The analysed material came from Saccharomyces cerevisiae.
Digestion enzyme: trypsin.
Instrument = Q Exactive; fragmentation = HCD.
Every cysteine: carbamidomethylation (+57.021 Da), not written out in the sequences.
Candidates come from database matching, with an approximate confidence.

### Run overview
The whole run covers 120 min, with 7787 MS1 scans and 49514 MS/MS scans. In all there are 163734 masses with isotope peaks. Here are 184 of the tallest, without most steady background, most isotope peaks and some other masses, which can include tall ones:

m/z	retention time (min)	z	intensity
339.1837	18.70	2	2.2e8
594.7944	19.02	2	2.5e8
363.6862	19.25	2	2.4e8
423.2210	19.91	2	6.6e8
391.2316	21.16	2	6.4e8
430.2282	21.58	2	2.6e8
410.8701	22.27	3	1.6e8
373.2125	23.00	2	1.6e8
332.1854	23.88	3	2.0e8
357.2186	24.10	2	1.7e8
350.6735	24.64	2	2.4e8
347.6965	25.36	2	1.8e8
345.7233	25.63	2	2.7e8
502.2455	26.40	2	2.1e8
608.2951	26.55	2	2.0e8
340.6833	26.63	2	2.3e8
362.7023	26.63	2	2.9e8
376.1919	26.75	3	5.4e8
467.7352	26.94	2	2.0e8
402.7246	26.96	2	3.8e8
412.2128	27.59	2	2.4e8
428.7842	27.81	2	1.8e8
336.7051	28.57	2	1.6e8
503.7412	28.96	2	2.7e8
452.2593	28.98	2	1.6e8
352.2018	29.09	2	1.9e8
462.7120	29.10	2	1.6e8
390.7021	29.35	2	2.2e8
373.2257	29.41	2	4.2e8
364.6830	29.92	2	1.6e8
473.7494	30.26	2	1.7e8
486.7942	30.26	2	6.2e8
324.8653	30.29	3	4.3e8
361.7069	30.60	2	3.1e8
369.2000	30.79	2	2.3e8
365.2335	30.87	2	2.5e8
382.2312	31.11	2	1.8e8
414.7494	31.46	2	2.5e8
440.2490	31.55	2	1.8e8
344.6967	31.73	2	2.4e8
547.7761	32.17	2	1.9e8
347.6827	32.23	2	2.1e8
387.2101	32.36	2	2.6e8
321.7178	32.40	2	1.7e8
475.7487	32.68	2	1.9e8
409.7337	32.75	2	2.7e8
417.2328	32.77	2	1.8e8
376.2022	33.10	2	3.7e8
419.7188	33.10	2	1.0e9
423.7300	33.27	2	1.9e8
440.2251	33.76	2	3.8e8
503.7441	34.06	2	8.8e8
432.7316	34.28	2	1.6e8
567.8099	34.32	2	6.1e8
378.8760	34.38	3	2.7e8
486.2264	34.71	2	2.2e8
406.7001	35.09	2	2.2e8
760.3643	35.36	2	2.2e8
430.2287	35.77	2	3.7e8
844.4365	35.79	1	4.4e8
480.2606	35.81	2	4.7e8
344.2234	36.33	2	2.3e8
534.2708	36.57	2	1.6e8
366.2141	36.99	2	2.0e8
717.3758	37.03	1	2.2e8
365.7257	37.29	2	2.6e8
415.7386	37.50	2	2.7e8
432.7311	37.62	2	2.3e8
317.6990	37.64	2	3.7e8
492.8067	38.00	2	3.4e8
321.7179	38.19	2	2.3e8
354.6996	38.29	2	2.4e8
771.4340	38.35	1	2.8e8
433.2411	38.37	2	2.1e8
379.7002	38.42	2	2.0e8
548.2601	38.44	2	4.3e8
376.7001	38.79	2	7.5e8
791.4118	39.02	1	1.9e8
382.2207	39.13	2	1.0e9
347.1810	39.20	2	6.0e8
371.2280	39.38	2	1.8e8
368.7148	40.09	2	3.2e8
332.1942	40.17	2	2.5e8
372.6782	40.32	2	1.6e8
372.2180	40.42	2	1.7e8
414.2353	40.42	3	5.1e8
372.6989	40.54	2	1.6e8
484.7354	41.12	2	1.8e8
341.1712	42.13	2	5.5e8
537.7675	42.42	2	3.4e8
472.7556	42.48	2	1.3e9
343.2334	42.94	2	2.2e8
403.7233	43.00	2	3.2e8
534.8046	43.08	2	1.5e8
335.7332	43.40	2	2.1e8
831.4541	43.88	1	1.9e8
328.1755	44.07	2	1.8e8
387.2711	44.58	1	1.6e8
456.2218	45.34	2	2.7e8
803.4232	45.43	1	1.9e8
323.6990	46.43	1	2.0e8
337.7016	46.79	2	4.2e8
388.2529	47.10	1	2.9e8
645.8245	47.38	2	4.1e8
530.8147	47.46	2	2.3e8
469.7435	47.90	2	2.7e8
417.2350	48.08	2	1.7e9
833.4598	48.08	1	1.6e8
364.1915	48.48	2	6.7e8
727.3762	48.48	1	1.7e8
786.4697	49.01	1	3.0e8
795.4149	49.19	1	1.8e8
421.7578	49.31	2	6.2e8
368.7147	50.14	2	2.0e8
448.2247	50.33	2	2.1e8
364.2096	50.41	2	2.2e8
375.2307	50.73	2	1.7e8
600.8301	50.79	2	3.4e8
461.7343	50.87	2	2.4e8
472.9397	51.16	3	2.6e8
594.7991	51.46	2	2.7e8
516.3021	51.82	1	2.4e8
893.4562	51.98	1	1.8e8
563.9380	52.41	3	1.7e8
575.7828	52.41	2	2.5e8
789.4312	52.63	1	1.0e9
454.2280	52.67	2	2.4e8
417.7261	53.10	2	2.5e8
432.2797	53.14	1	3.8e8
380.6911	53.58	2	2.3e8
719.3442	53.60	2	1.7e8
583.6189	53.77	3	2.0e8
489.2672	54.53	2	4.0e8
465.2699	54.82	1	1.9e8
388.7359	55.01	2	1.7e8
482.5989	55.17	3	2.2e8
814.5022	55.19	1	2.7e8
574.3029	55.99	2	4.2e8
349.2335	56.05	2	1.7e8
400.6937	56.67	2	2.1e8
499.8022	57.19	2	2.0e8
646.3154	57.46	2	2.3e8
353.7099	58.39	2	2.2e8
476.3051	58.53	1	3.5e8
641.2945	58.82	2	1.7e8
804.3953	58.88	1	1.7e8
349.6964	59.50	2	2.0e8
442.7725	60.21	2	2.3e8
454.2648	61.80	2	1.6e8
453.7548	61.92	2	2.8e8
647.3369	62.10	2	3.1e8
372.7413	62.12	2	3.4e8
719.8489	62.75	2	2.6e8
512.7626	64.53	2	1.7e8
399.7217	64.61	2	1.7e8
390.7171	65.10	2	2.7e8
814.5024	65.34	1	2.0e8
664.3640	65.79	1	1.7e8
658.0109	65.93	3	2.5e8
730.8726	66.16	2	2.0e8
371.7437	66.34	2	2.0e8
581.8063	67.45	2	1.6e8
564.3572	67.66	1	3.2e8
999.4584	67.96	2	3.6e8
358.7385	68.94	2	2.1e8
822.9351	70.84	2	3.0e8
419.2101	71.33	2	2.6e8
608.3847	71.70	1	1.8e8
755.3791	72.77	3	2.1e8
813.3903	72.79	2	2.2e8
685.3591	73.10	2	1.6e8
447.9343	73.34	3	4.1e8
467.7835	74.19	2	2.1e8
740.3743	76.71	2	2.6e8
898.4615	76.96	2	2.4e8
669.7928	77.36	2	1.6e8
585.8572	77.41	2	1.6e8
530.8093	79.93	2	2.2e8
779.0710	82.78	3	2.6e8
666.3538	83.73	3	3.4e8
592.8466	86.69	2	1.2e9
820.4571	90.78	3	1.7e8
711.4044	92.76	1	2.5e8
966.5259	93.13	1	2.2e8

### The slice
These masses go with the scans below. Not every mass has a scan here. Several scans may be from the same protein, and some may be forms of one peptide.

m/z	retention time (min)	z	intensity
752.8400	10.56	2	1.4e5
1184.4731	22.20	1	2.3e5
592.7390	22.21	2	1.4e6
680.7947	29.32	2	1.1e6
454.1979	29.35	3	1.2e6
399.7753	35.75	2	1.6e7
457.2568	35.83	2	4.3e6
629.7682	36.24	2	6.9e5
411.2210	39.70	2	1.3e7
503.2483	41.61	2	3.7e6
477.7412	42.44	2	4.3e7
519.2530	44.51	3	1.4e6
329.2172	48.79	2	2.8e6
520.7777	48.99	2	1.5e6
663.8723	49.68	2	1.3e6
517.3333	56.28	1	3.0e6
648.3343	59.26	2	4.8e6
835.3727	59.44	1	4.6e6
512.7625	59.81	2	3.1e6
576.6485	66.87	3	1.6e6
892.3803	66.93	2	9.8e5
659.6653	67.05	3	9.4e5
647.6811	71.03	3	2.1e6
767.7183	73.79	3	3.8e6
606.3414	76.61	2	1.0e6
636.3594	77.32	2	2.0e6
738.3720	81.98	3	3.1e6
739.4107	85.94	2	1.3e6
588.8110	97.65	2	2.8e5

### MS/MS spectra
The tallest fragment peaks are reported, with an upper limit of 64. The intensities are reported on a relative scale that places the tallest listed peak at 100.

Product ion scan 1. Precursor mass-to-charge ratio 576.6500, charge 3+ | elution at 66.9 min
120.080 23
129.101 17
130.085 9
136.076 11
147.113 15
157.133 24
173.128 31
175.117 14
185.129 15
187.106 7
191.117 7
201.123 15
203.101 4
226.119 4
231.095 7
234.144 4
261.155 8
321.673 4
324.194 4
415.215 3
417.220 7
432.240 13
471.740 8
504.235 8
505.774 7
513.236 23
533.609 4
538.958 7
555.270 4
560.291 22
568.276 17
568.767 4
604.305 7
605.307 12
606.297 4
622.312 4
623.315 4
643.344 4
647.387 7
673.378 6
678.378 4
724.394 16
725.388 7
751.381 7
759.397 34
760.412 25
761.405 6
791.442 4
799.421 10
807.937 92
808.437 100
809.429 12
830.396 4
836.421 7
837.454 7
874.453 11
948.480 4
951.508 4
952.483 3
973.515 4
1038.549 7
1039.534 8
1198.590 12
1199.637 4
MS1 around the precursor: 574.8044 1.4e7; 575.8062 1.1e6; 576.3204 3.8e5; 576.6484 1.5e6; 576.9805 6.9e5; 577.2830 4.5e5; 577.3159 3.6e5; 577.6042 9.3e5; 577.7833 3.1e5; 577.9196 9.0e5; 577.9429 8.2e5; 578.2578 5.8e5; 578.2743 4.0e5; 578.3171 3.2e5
Peptide call: IPYRPQVNSLQWAR - 99%
Source protein: Lethal(2) giant larvae protein homolog SRO7 (SRO7, Q12038)
Peak identities: 175.117 y_1+, 432.240 y_3+, 560.291 y_4+, 673.378 y_5+, 760.412 y_6+, 874.453 y_7+, 973.515 y_8+, 759.397 y_12++, 807.937 y_13++, 538.958 y_13+++, 415.215 y_3-NH3+, 799.421 y_13-NH3++, 837.454 b_7-NH3+, 951.508 b_8-NH3+, 1038.549 b_9-NH3+, 136.076 imm(Y), 808.437 y_13++ isotope

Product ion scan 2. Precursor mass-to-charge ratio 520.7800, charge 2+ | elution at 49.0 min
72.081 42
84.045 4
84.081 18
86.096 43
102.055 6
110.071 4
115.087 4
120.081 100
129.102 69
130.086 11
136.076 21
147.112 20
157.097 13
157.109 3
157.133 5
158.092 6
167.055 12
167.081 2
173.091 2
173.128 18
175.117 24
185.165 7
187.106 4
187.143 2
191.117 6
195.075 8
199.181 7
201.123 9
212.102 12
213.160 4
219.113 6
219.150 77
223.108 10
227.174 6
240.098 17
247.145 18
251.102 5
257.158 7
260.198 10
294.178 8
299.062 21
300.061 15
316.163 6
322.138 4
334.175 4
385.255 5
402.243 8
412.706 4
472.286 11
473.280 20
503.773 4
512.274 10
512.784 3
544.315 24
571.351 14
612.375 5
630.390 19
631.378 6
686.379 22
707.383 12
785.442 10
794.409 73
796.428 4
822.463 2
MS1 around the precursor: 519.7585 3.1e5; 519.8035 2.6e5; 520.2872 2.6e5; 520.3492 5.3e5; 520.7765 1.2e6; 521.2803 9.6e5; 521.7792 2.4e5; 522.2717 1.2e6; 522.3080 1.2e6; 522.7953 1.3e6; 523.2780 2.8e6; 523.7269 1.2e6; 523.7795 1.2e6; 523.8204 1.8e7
Peptide call: FVSYAAGAVR - 99%
Source protein: Transketolase 1 (TKL1, P23254) (or a close relative)
Peak identities: 175.117 y_1+, 402.243 y_4+, 473.280 y_5+, 544.315 y_6+, 707.383 y_7+, 794.409 y_8+, 247.145 b_2+, 334.175 b_3+, 157.109 y_1-H2O+, 158.092 y_1-NH3+, 257.158 y_2-NH3+, 316.163 b_3-H2O+, 219.150 a_2+, 187.106 int(VS), 223.108 int(SY-CO), 251.102 int(SY), 322.138 int(SYA), 72.081 imm(V), 120.081 imm(F), 136.076 imm(Y)

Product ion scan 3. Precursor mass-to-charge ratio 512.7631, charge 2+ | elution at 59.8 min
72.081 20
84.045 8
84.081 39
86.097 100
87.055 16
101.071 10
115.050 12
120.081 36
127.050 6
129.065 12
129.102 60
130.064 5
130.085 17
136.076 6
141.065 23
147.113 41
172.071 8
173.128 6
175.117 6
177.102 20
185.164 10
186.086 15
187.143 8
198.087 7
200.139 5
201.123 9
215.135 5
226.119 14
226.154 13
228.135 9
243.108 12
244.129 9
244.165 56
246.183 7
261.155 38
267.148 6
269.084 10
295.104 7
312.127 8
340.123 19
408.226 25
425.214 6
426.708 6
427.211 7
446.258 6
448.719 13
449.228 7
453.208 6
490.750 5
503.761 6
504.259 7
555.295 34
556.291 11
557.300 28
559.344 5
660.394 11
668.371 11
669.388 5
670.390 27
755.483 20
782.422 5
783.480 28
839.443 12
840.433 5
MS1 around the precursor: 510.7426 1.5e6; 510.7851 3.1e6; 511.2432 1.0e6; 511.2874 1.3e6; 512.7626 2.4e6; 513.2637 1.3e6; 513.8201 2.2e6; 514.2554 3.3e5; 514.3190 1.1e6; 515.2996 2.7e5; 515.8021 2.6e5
Peptide call: GGAGNIFFNK - 99%
Source protein: Protein PAR32 (PAR32, Q12515)
Peak identities: 147.113 y_1+, 261.155 y_2+, 408.226 y_3+, 555.295 y_4+, 668.371 y_5+, 782.422 y_6+, 839.443 y_7+, 115.050 b_2+, 186.086 b_3+, 243.108 b_4+, 129.102 y_1-H2O+, 130.085 y_1-NH3+, 244.129 y_2-NH3+, 340.123 b_5-NH3+, 453.208 b_6-NH3+, 87.055 a_2+, 503.761 prec-H2O++, 504.259 prec-NH3++, 101.071 int(GA-CO), 129.065 int(GA), 172.071 int(GN), 200.139 int(NI-CO), 228.135 int(NI), 84.081 imm(K-NH3), 86.097 imm(L/I), 120.081 imm(F)

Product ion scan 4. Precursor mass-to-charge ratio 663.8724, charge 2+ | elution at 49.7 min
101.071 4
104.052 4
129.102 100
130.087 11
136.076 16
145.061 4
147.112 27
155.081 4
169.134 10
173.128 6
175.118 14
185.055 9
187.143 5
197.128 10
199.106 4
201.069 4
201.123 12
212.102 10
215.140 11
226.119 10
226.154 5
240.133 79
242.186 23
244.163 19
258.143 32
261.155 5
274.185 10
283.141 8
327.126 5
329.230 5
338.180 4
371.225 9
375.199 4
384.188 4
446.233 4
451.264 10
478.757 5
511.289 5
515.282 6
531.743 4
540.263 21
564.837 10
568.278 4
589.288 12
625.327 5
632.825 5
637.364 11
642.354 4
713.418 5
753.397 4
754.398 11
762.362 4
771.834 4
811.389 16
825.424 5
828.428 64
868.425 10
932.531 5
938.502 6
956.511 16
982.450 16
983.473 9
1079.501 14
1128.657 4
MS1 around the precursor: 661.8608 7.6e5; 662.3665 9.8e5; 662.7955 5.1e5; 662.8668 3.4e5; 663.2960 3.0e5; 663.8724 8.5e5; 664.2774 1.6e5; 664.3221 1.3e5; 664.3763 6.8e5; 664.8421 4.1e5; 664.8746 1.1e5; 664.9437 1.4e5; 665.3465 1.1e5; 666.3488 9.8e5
Peptide call: [+43.0058]-TILKPGVEANNK - 90%
Source protein: Transketolase 1 (TKL1, P23254)
Peak identities: 147.112 y_1+, 261.155 y_2+, 375.199 y_3+, 446.233 y_4+, 828.428 y_8+, 956.511 y_9+, 478.757 y_9++, 145.061 b_1+, 258.143 b_2+, 371.225 b_3+, 129.102 y_1-H2O+, 130.087 y_1-NH3+, 811.389 y_8-NH3+, 938.502 y_9-H2O+, 240.133 b_2-H2O+

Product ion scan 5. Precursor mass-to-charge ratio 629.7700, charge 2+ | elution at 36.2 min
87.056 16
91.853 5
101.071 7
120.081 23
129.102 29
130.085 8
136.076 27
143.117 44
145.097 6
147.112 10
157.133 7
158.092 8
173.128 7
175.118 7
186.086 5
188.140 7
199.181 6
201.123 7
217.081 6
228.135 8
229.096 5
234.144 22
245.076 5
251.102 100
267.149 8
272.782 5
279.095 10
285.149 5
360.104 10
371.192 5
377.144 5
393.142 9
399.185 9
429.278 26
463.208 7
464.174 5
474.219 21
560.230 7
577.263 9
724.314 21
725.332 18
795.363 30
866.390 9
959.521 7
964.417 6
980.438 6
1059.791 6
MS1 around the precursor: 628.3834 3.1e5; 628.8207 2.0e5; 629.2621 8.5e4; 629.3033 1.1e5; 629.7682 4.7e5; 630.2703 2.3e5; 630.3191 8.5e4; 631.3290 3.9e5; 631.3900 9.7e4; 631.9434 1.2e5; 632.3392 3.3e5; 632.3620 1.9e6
Peptide call: DYNAAFNNDSK - 99%
Source protein: 25S rRNA (uridine(2843)-N(3))-methyltransferase (BMT6, Q12291)
Peak identities: 147.112 y_1+, 234.144 y_2+, 463.208 y_4+, 577.263 y_5+, 724.314 y_6+, 795.363 y_7+, 866.390 y_8+, 980.438 y_9+, 279.095 b_2+, 393.142 b_3+, 464.174 b_4+, 129.102 y_1-H2O+, 130.085 y_1-NH3+, 560.230 y_5-NH3+, 251.102 a_2+, 158.092 int(NA-CO), 186.086 int(NA), 87.056 imm(N), 120.081 imm(F), 136.076 imm(Y)

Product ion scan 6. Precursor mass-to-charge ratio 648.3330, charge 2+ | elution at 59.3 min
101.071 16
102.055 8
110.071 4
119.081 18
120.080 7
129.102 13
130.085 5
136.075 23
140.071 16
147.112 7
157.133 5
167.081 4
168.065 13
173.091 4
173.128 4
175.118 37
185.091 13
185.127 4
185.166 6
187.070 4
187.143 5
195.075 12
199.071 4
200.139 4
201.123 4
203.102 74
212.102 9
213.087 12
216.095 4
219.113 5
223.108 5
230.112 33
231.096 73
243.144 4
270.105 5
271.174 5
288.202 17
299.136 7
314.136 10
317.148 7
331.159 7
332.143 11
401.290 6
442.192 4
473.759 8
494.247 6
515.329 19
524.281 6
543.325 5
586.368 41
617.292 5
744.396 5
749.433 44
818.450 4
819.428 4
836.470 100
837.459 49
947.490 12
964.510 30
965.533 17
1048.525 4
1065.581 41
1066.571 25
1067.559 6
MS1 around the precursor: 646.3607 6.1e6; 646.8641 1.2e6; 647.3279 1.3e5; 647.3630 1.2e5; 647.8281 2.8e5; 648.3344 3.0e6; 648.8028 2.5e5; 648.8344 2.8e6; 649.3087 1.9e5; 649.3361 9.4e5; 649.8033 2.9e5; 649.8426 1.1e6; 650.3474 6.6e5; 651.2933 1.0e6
Peptide call: TETQSYANILR - 99%
Source protein: Enolase-phosphatase E1 (UTR4, P32626)
Peak identities: 175.118 y_1+, 288.202 y_2+, 401.290 y_3+, 515.329 y_4+, 586.368 y_5+, 749.433 y_6+, 836.470 y_7+, 964.510 y_8+, 1065.581 y_9+, 231.096 b_2+, 332.143 b_3+, 271.174 y_2-NH3+, 818.450 y_7-H2O+, 819.428 y_7-NH3+, 947.490 y_8-NH3+, 473.759 y_8-H2O++, 1048.525 y_9-NH3+, 524.281 y_9-H2O++, 213.087 b_2-H2O+, 314.136 b_3-H2O+, 442.192 b_4-H2O+, 203.102 a_2+, 212.102 int(TQ-H2O), 216.095 int(QS), 230.112 int(TQ), 101.071 imm(Q), 102.055 imm(E), 136.075 imm(Y)

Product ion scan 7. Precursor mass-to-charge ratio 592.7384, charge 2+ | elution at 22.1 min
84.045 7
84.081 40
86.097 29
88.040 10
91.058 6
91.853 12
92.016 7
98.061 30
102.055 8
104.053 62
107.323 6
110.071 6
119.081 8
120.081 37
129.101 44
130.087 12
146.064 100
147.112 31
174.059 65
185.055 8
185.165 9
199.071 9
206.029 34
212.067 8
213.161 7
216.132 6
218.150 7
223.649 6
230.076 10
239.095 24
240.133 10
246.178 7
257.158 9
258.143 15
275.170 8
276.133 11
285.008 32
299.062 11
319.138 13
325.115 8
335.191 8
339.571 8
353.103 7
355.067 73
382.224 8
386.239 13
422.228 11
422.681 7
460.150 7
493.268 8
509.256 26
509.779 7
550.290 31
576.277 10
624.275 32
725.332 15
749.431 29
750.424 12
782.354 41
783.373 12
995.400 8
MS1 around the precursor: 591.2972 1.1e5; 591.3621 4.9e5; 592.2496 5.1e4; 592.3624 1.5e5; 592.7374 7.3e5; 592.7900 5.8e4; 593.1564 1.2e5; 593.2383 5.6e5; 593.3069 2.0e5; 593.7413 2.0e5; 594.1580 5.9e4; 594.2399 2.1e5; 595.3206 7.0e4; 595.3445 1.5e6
Peptide call: [+42.0106]-MDNGTDSSTSK - 99%
Source protein: Importin subunit alpha (SRP1, Q02821)
Peak identities: 147.112 y_1+, 335.191 y_3+, 422.228 y_4+, 509.256 y_5+, 624.275 y_6+, 725.332 y_7+, 782.354 y_8+, 174.059 b_1+, 460.150 b_4+, 129.101 y_1-H2O+, 130.087 y_1-NH3+, 216.132 y_2-H2O+, 146.064 a_1+, 84.081 imm(K-NH3), 88.040 imm(D), 104.053 imm(M)

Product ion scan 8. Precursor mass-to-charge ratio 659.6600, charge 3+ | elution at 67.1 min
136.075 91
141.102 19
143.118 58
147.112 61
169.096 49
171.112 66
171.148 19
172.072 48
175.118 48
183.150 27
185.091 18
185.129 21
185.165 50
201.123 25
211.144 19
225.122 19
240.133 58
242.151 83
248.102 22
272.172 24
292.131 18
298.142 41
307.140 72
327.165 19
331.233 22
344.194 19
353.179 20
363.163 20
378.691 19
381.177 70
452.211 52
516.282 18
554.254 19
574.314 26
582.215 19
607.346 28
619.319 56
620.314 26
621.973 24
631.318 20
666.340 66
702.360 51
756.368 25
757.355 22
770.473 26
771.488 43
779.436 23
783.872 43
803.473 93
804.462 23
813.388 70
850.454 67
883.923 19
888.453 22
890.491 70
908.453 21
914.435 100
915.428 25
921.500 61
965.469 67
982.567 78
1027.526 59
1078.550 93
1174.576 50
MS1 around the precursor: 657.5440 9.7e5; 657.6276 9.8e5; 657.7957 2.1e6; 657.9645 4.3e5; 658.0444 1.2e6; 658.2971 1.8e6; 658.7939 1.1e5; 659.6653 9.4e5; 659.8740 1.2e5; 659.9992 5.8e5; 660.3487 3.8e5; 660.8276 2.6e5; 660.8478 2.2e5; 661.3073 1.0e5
Peptide call: LPAEYGTAFITGHSNGSVR - 90%
Source protein: Lethal(2) giant larvae protein homolog SRO7 (SRO7, Q12038)
Peak identities: 175.118 y_1+, 619.319 y_6+, 756.368 y_7+, 378.691 y_7++, 813.388 y_8+, 914.435 y_9+, 1027.526 y_10+, 1174.576 y_11+, 702.360 y_14++, 783.872 y_15++, 883.923 y_17++, 211.144 b_2+, 631.318 b_6+, 344.194 y_3-NH3+, 183.150 a_2+, 136.075 imm(Y)

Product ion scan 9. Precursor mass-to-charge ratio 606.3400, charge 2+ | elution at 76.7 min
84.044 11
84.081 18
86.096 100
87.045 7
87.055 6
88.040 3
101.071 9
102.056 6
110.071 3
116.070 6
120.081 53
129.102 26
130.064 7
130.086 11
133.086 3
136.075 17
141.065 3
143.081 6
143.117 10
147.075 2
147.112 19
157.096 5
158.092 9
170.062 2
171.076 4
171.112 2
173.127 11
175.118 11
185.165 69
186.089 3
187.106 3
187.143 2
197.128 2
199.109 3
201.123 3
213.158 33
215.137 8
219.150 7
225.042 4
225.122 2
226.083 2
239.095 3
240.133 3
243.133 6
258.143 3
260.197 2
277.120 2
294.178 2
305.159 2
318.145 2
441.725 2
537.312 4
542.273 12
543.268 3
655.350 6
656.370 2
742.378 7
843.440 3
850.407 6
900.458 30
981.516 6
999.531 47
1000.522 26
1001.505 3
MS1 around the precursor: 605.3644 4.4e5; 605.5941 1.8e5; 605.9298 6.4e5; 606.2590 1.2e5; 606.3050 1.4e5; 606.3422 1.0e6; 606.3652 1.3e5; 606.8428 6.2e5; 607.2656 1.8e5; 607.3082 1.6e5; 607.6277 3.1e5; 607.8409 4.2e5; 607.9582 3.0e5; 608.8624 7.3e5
Peptide call: VIVGTSLGYFR - 99%
Source protein: DNA polymerase alpha-binding protein (CTF4, Q01454)
Peak identities: 175.118 y_1+, 542.273 y_4+, 655.350 y_5+, 742.378 y_6+, 843.440 y_7+, 900.458 y_8+, 999.531 y_9+, 213.158 b_2+, 158.092 y_1-NH3+, 305.159 y_2-NH3+, 441.725 y_8-H2O++, 981.516 y_9-H2O+, 185.165 a_2+, 129.102 int(VG-CO), 143.117 int(LG-CO), 157.096 int(VG), 171.112 int(LG), 173.127 int(SL-CO), 201.123 int(SL), 240.133 int(VGT-H2O), 258.143 int(VGT), 86.096 imm(L/I), 120.081 imm(F), 136.075 imm(Y)

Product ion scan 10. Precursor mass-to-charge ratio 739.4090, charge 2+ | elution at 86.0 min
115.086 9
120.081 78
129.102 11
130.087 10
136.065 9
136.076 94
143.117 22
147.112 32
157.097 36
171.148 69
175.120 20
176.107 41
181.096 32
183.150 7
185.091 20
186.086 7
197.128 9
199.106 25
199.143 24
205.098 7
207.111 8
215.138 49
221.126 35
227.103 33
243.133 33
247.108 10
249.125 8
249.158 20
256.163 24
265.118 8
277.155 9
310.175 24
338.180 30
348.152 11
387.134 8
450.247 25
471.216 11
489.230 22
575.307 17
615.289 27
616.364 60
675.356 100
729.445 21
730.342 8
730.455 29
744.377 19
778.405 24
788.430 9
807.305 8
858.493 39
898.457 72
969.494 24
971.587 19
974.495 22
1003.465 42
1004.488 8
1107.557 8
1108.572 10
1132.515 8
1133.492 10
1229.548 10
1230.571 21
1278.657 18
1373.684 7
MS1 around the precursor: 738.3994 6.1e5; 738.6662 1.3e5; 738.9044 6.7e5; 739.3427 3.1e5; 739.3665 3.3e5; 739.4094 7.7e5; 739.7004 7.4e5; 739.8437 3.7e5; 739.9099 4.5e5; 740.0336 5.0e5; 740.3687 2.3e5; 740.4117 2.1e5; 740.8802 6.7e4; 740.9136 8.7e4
Peptide call: EIYTIEIPISATK - 99%
Source protein: DNA mismatch repair protein MSH6 (MSH6, Q03834)
Peak identities: 147.112 y_1+, 616.364 y_6+, 729.445 y_7+, 858.493 y_8+, 243.133 b_2+, 129.102 y_1-H2O+, 130.087 y_1-NH3+, 489.230 b_4-H2O+, 215.138 a_2+, 136.076 imm(Y)

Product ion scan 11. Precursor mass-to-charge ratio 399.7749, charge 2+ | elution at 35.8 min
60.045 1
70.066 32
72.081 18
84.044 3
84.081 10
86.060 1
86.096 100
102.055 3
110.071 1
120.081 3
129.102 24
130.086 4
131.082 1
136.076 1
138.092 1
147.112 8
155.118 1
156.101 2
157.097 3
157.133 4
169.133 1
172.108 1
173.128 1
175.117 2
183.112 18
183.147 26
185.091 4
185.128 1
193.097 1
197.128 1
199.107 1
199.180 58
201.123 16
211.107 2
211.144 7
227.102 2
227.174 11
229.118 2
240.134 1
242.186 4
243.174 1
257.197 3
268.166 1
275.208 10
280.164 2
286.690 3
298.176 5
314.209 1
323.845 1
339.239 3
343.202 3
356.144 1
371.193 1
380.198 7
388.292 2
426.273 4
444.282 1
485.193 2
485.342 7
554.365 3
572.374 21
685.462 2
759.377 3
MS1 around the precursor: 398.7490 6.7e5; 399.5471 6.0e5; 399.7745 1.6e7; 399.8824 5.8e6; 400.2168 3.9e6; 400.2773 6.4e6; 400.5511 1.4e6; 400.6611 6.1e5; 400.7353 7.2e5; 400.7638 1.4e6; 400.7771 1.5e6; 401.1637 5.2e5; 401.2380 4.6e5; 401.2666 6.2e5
Peptide call: LISPLKK - 99%
Source protein: Transketolase 1 (TKL1, P23254)
Peak identities: 147.112 y_1+, 275.208 y_2+, 388.292 y_3+, 485.342 y_4+, 243.174 y_4++, 572.374 y_5+, 286.690 y_5++, 685.462 y_6+, 227.174 b_2+, 314.209 b_3+, 129.102 y_1-H2O+, 130.086 y_1-NH3+, 257.197 y_2-H2O+, 554.365 y_5-H2O+, 199.180 a_2+, 157.097 int(SP-CO), 173.128 int(IS-CO), 183.112 int(IS-H2O), 183.147 int(PL-CO), 185.091 int(SP), 201.123 int(IS), 211.144 int(PL), 242.186 int(LK), 280.164 int(ISP-H2O), 298.176 int(ISP), 339.239 int(PLK), 426.273 int(SPLK), 60.045 imm(S), 70.066 imm(P), 84.081 imm(K-NH3), 86.096 imm(L/I)

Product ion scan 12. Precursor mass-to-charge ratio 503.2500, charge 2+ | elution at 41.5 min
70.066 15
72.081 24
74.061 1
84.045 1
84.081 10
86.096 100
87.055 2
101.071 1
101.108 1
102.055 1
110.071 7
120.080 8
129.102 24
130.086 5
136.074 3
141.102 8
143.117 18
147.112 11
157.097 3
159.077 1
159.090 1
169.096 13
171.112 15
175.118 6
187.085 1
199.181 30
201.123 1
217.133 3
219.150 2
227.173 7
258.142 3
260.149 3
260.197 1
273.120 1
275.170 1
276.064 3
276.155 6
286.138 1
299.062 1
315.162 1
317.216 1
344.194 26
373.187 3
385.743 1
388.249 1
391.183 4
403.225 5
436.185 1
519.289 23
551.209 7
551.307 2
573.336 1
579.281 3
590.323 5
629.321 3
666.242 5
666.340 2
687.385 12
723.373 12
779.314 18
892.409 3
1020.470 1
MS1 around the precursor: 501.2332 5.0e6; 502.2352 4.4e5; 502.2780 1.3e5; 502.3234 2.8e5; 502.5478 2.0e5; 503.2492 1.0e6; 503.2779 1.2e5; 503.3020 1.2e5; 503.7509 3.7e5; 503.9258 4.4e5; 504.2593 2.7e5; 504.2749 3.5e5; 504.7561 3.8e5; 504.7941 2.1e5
Peptide call: IILDCDEK - 99%
Source protein: Glucosamine 6-phosphate N-acetyltransferase (GNA1, P43577)
Peak identities: 147.112 y_1+, 276.155 y_2+, 391.183 y_3+, 551.209 y_4+, 666.242 y_5+, 779.314 y_6+, 892.409 y_7+, 227.173 b_2+, 129.102 y_1-H2O+, 130.086 y_1-NH3+, 258.142 y_2-H2O+, 199.181 a_2+, 276.064 int(DC), 84.045 imm(E-H2O), 84.081 imm(K-NH3), 86.096 imm(L/I), 101.108 imm(K), 102.055 imm(E)

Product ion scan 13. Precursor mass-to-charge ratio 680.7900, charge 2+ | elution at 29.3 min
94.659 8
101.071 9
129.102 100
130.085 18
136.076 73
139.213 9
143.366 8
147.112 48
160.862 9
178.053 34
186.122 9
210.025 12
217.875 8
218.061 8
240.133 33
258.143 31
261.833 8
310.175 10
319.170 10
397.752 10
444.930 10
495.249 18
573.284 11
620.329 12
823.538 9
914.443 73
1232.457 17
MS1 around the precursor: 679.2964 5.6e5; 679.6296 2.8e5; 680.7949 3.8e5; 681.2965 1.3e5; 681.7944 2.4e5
Peptide call: KGCFDEEGYQK - 90%
Source protein: Deoxyhypusine synthase (DYS1, P38791)
Peak identities: 147.112 y_1+, 495.249 y_4+, 186.122 b_2+, 129.102 y_1-H2O+, 130.085 y_1-NH3+, 258.143 y_2-NH3+, 101.071 imm(Q), 136.076 imm(Y)

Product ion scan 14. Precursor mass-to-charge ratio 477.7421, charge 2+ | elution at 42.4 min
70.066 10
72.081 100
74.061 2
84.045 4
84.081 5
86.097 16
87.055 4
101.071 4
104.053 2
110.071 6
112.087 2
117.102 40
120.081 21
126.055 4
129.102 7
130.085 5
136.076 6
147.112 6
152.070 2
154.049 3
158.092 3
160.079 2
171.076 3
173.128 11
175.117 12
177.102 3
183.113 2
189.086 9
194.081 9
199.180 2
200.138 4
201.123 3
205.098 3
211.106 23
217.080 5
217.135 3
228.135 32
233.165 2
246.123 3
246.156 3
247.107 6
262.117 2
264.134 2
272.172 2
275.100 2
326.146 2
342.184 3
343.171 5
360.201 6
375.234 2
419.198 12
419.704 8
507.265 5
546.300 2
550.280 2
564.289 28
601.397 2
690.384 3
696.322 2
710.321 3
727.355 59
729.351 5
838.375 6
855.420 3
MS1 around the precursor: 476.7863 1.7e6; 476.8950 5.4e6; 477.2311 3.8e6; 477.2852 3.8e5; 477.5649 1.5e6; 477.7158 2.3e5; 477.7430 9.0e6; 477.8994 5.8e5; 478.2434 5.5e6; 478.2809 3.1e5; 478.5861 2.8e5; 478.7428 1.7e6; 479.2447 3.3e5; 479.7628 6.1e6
Peptide call: [+43.0058]-IAYKM[+15.9949]NR - 70%
Source protein: Target of rapamycin complex 2 subunit TSC11 (TSC11, P40061), if the peptide is right
Peak identities: 175.117 y_1+, 564.289 y_4+, 727.355 y_5+, 228.135 b_2+, 158.092 y_1-NH3+, 710.321 y_5-NH3+, 129.102 a_1+, 200.138 a_2+, 84.081 imm(K-NH3), 86.097 imm(L/I), 87.055 imm(N), 104.053 imm(M), 112.087 imm(R-NH3), 136.076 imm(Y)

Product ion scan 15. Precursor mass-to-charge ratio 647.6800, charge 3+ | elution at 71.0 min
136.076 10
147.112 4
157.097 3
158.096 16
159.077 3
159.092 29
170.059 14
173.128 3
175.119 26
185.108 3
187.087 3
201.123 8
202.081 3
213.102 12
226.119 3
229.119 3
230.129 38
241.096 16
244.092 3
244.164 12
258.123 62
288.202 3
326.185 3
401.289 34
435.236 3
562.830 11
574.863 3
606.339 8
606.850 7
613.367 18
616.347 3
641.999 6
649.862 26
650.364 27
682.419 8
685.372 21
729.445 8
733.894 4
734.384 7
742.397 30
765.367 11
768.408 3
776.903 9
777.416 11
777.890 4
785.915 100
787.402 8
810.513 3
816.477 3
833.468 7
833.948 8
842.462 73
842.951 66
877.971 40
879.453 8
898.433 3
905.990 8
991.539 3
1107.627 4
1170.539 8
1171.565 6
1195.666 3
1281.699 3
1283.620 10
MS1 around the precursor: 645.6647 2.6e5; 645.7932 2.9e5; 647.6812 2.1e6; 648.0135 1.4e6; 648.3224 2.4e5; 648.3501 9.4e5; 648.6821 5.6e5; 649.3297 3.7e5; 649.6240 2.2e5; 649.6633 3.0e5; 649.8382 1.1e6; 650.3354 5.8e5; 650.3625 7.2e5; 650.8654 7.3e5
Peptide call: WAISNASSGGLQRPDIIR - 99%
Source protein: Importin subunit alpha (SRP1, Q02821)
Peak identities: 175.119 y_1+, 288.202 y_2+, 401.289 y_3+, 613.367 y_5+, 562.830 y_10++, 606.339 y_11++, 649.862 y_12++, 685.372 y_13++, 742.397 y_14++, 785.915 y_15++, 842.462 y_16++, 877.971 y_17++, 258.123 b_2+, 1107.627 y_10-NH3+, 1281.699 y_12-NH3+, 733.894 y_14-NH3++, 776.903 y_15-H2O++, 777.416 y_15-NH3++, 833.468 y_16-H2O++, 833.948 y_16-NH3++, 230.129 a_2+, 641.999 prec-NH3+++, 159.077 int(AS), 173.128 int(IS-CO), 201.123 int(IS), 202.081 int(SN), 229.119 int(DI), 159.092 imm(W), 650.364 y_12++ isotope

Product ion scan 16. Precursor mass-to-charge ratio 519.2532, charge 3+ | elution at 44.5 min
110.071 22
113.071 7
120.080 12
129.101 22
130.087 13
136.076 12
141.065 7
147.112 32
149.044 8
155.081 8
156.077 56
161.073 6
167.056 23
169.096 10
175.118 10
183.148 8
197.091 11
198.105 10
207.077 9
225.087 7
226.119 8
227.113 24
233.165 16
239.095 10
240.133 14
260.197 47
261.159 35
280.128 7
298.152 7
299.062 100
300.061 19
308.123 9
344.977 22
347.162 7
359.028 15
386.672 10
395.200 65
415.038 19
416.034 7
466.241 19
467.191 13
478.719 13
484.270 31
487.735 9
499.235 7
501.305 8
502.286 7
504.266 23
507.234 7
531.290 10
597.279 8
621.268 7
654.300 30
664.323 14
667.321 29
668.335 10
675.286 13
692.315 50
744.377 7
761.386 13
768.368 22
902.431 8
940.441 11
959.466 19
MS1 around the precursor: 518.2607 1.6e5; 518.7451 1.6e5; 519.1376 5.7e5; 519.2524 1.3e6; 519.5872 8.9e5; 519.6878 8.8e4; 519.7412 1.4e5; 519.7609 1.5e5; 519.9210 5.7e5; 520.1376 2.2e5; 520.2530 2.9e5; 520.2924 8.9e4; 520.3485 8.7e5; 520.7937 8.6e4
Peptide call: ANSGHPGAPLGMAPAAH - 99%
Source protein: Transketolase 1 (TKL1, P23254)
Peak identities: 156.077 y_1+, 227.113 y_2+, 298.152 y_3+, 395.200 y_4+, 198.105 y_4++, 466.241 y_5+, 597.279 y_6+, 654.300 y_7+, 467.191 b_5+, 621.268 b_7+, 692.315 b_8+, 902.431 b_10+, 959.466 b_11+, 675.286 b_8-NH3+, 386.672 b_9-NH3++, 226.119 int(PGA), 240.133 int(APA), 110.071 imm(H)

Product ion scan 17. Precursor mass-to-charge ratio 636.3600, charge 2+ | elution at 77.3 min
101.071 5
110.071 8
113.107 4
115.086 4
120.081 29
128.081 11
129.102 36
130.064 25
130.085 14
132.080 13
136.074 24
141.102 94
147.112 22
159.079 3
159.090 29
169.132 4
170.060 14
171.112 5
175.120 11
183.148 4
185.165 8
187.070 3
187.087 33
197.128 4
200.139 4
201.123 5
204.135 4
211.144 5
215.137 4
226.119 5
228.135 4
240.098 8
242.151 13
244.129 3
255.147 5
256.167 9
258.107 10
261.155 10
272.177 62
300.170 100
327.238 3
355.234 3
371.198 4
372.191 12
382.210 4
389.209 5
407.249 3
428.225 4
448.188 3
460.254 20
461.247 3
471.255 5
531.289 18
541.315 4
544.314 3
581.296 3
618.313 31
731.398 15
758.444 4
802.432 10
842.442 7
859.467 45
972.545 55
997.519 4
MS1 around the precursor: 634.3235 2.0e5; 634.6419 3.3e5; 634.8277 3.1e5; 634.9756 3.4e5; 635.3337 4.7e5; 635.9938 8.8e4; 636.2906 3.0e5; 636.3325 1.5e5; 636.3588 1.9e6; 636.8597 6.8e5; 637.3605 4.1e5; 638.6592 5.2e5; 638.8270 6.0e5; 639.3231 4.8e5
Peptide call: LWLGALSAAQNK - 99%
Source protein: Lethal(2) giant larvae protein homolog SRO7 (SRO7, Q12038)
Peak identities: 147.112 y_1+, 261.155 y_2+, 389.209 y_3+, 460.254 y_4+, 531.289 y_5+, 618.313 y_6+, 731.398 y_7+, 802.432 y_8+, 859.467 y_9+, 972.545 y_10+, 300.170 b_2+, 541.315 b_5+, 129.102 y_1-H2O+, 130.085 y_1-NH3+, 244.129 y_2-NH3+, 372.191 y_3-NH3+, 842.442 y_9-NH3+, 272.177 a_2+, 171.112 int(LG), 201.123 int(LS), 242.151 int(LGA), 355.234 int(LGAL), 428.225 int(WLGA), 101.071 imm(Q), 159.090 imm(W)

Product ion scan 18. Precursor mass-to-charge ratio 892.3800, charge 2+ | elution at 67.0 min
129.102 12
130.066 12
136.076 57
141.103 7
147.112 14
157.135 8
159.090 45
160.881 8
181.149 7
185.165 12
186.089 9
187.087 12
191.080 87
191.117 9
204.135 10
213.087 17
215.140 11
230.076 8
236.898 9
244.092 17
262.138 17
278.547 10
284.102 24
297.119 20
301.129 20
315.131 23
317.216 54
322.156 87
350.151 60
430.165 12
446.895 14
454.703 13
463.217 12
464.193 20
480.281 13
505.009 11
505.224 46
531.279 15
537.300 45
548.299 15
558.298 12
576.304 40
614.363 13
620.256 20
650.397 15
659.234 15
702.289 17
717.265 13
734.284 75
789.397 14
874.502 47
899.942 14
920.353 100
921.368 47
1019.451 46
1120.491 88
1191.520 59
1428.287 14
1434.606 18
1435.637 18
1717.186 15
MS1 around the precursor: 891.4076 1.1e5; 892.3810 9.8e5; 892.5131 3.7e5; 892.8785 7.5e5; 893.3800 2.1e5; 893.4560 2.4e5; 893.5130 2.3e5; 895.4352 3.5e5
Peptide call: YWNEATVWNDNEDK - 99%
Source protein: Glucosamine 6-phosphate N-acetyltransferase (GNA1, P43577)
Peak identities: 147.112 y_1+, 262.138 y_2+, 505.224 y_4+, 620.256 y_5+, 734.284 y_6+, 1019.451 y_8+, 1120.491 y_9+, 1191.520 y_10+, 1434.606 y_12+, 350.151 b_2+, 464.193 b_3+, 129.102 y_1-H2O+, 717.265 y_6-NH3+, 322.156 a_2+, 230.076 int(ND), 244.092 int(NE), 297.119 int(NEA-H2O), 301.129 int(WN), 315.131 int(NEA), 136.076 imm(Y), 159.090 imm(W)

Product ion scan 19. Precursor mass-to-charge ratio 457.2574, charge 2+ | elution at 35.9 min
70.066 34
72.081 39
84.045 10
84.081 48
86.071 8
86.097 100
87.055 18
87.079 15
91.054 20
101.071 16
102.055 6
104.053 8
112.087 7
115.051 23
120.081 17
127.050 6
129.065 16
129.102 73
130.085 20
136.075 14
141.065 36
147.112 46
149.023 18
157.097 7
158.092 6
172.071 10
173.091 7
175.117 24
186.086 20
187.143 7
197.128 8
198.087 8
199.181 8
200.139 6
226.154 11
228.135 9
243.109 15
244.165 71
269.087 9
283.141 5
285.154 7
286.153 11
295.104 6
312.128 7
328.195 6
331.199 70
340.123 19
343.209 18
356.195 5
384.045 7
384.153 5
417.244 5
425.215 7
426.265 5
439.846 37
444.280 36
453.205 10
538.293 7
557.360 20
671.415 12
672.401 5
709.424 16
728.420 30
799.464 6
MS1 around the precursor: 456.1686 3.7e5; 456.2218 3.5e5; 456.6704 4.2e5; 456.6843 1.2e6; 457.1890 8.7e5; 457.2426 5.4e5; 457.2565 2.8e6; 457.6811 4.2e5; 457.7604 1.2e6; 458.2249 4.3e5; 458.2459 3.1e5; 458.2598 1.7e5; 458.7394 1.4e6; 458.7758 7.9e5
Peptide call: GGAGNIISPK - 99%
Source protein: Protein PAR32 (PAR32, Q12515)
Peak identities: 147.112 y_1+, 244.165 y_2+, 331.199 y_3+, 444.280 y_4+, 557.360 y_5+, 671.415 y_6+, 728.420 y_7+, 799.464 y_8+, 115.051 b_2+, 186.086 b_3+, 243.109 b_4+, 129.102 y_1-H2O+, 130.085 y_1-NH3+, 226.154 y_2-H2O+, 426.265 y_4-H2O+, 340.123 b_5-NH3+, 453.205 b_6-NH3+, 87.055 a_2+, 158.092 a_3+, 101.071 int(GA-CO), 129.065 int(GA), 172.071 int(GN), 200.139 int(NI-CO), 228.135 int(NI), 285.154 int(GNI), 356.195 int(AGNI), 70.066 imm(P), 84.081 imm(K-NH3), 86.097 imm(L/I)

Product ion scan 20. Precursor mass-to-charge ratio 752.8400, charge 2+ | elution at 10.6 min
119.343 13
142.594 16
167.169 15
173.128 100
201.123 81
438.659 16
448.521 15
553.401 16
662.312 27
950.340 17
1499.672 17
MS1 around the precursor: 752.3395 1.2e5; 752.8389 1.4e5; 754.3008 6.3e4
Peptide call: TVANNNNNGSNQEK via the M+1 peak - 35%; TVANNNNN[+0.9840]GSNQEK - 15%
Source protein: Protein PAR32 (PAR32, Q12515), if the peptide is right
Peak identities (first sequence): 662.312 y_6+, 201.123 b_2+, 173.128 a_2+

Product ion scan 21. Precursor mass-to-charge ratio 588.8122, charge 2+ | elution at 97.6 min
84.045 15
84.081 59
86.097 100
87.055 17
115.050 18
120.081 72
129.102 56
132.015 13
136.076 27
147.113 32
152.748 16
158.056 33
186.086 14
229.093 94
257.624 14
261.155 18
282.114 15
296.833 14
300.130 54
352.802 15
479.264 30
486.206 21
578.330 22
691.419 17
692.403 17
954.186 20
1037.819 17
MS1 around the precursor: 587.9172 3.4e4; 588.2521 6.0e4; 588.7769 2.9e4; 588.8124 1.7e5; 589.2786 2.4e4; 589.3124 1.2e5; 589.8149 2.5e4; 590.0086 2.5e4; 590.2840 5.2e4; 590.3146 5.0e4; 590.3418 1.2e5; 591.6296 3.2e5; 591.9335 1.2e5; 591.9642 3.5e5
Peptide call: unassigned

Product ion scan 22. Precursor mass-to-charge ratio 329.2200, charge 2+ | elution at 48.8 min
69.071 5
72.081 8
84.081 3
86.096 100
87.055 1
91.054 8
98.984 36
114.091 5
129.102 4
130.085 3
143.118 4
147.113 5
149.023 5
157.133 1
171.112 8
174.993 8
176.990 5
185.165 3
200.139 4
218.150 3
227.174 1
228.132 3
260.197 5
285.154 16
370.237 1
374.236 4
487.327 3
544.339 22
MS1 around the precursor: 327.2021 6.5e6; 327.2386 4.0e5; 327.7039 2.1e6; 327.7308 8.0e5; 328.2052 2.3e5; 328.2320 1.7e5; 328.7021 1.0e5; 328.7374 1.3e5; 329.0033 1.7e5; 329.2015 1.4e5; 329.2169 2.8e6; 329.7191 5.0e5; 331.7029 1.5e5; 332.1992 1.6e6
Peptide call: LGGGLIK - 99%
Source protein: Deoxyhypusine synthase (DYS1, P38791)
Peak identities: 147.113 y_1+, 260.197 y_2+, 487.327 y_5+, 544.339 y_6+, 171.112 b_2+, 228.132 b_3+, 285.154 b_4+, 129.102 y_1-H2O+, 130.085 y_1-NH3+, 143.118 a_2+, 200.139 a_3+, 227.174 int(LI), 84.081 imm(K-NH3), 86.096 imm(L/I)

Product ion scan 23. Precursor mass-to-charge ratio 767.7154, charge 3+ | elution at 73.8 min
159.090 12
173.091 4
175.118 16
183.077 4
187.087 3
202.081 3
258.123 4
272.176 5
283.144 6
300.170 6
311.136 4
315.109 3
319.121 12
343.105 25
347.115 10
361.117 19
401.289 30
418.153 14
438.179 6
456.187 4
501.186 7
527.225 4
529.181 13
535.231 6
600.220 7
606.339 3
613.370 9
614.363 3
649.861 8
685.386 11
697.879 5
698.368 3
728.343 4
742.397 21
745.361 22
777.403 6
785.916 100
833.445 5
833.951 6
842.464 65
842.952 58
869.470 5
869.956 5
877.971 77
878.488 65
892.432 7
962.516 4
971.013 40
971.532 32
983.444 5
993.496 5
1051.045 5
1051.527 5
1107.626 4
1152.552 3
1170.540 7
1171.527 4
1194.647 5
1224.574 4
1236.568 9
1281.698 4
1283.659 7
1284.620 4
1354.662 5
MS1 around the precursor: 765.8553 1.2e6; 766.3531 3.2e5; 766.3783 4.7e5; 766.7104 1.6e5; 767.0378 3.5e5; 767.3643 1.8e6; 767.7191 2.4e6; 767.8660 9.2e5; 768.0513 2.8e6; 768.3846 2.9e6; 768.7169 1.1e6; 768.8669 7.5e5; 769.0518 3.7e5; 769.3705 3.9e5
Relative to scan 15, this peptide measures about 360.11 Da heavier. Shared peaks include that scan's y_5+, y_11++, y_12++, y_13++, y_14++, y_15++, y_16++ and y_17++.
Peptide call: EACWAISNASSGGLQRPDIIR - 99%
Source protein: Importin subunit alpha (SRP1, Q02821)
Peak identities: 175.118 y_1+, 401.289 y_3+, 613.370 y_5+, 606.339 y_11++, 649.861 y_12++, 685.386 y_13++, 742.397 y_14++, 785.916 y_15++, 842.464 y_16++, 877.971 y_17++, 971.013 y_18++, 1051.045 y_19++, 361.117 b_3+, 1107.626 y_10-NH3+, 1194.647 y_11-NH3+, 1281.698 y_12-NH3+, 777.403 y_15-NH3++, 833.445 y_16-H2O++, 833.951 y_16-NH3++, 869.470 y_17-NH3++, 962.516 y_18-NH3++, 183.077 b_2-H2O+, 343.105 b_3-H2O+, 529.181 b_4-H2O+, 600.220 b_5-H2O+, 173.091 a_2+, 202.081 int(SN), 258.123 int(WA), 319.121 int(CW-CO), 347.115 int(CW), 418.153 int(ACW), 159.090 imm(W)

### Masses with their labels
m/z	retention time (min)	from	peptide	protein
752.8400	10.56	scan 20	TVANNNNNGSNQEK via the M+1 peak (only a guess)	PAR32, if the peptide is right
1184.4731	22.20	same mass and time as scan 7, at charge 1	[+42.0106]-MDNGTDSSTSK	SRP1
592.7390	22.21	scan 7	[+42.0106]-MDNGTDSSTSK	SRP1
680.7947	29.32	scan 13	KGCFDEEGYQK	DYS1
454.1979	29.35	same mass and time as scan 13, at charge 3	KGCFDEEGYQK	DYS1
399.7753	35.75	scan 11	LISPLKK	TKL1
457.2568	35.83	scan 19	GGAGNIISPK	PAR32
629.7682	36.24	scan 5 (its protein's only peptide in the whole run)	DYNAAFNNDSK	BMT6 (rests on one peptide)
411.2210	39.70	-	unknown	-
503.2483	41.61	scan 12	IILDCDEK	GNA1
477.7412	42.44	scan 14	[+43.0058]-IAYKM[+15.9949]NR (uncertain)	TSC11, if the peptide is right
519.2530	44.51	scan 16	ANSGHPGAPLGMAPAAH	TKL1
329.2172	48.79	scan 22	LGGGLIK	DYS1
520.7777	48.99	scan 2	FVSYAAGAVR	TKL1 (or a close relative)
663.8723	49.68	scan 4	[+43.0058]-TILKPGVEANNK	TKL1
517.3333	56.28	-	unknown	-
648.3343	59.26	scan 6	TETQSYANILR	UTR4
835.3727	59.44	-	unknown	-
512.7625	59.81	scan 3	GGAGNIFFNK	PAR32
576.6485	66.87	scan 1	IPYRPQVNSLQWAR	SRO7
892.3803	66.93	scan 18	YWNEATVWNDNEDK	GNA1
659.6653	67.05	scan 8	LPAEYGTAFITGHSNGSVR	SRO7
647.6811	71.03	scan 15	WAISNASSGGLQRPDIIR	SRP1
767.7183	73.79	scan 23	EACWAISNASSGGLQRPDIIR	SRP1
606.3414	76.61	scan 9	VIVGTSLGYFR	CTF4
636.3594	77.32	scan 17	LWLGALSAAQNK	SRO7
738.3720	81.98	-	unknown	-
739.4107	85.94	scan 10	EIYTIEIPISATK	MSH6
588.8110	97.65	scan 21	unknown	-

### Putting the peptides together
- Scans 1, 8 and 17: 3 peptides of Lethal(2) giant larvae protein homolog SRO7 (SRO7, Q12038). These scans cover residues 476-487, 502-520 and 907-920 of its 1033 residues.
- Scans 2, 4, 11 and 16: 4 peptides of Transketolase 1 (TKL1, P23254). These scans cover residues 26-42, 300-311, 445-454 and 672-678 of its 680 residues. 1 of the peptides could also come from a close relative.
- Scans 3 and 19: 2 peptides of Protein PAR32 (PAR32, Q12515). These scans cover residues 160-169 and 239-248 of its 295 residues. Scan 20 may belong here too.
- Scans 7, 15 and 23: 3 peptides of Importin subunit alpha (SRP1, Q02821). These scans cover residues 1-11 and 402-422 of its 542 residues.
- Scans 12 and 18: 2 peptides of Glucosamine 6-phosphate N-acetyltransferase (GNA1, P43577). These scans cover residues 44-57 and 131-138 of its 159 residues.
- Scans 13 and 22: 2 peptides of Deoxyhypusine synthase (DYS1, P38791). These scans cover residues 89-99 and 302-308 of its 387 residues.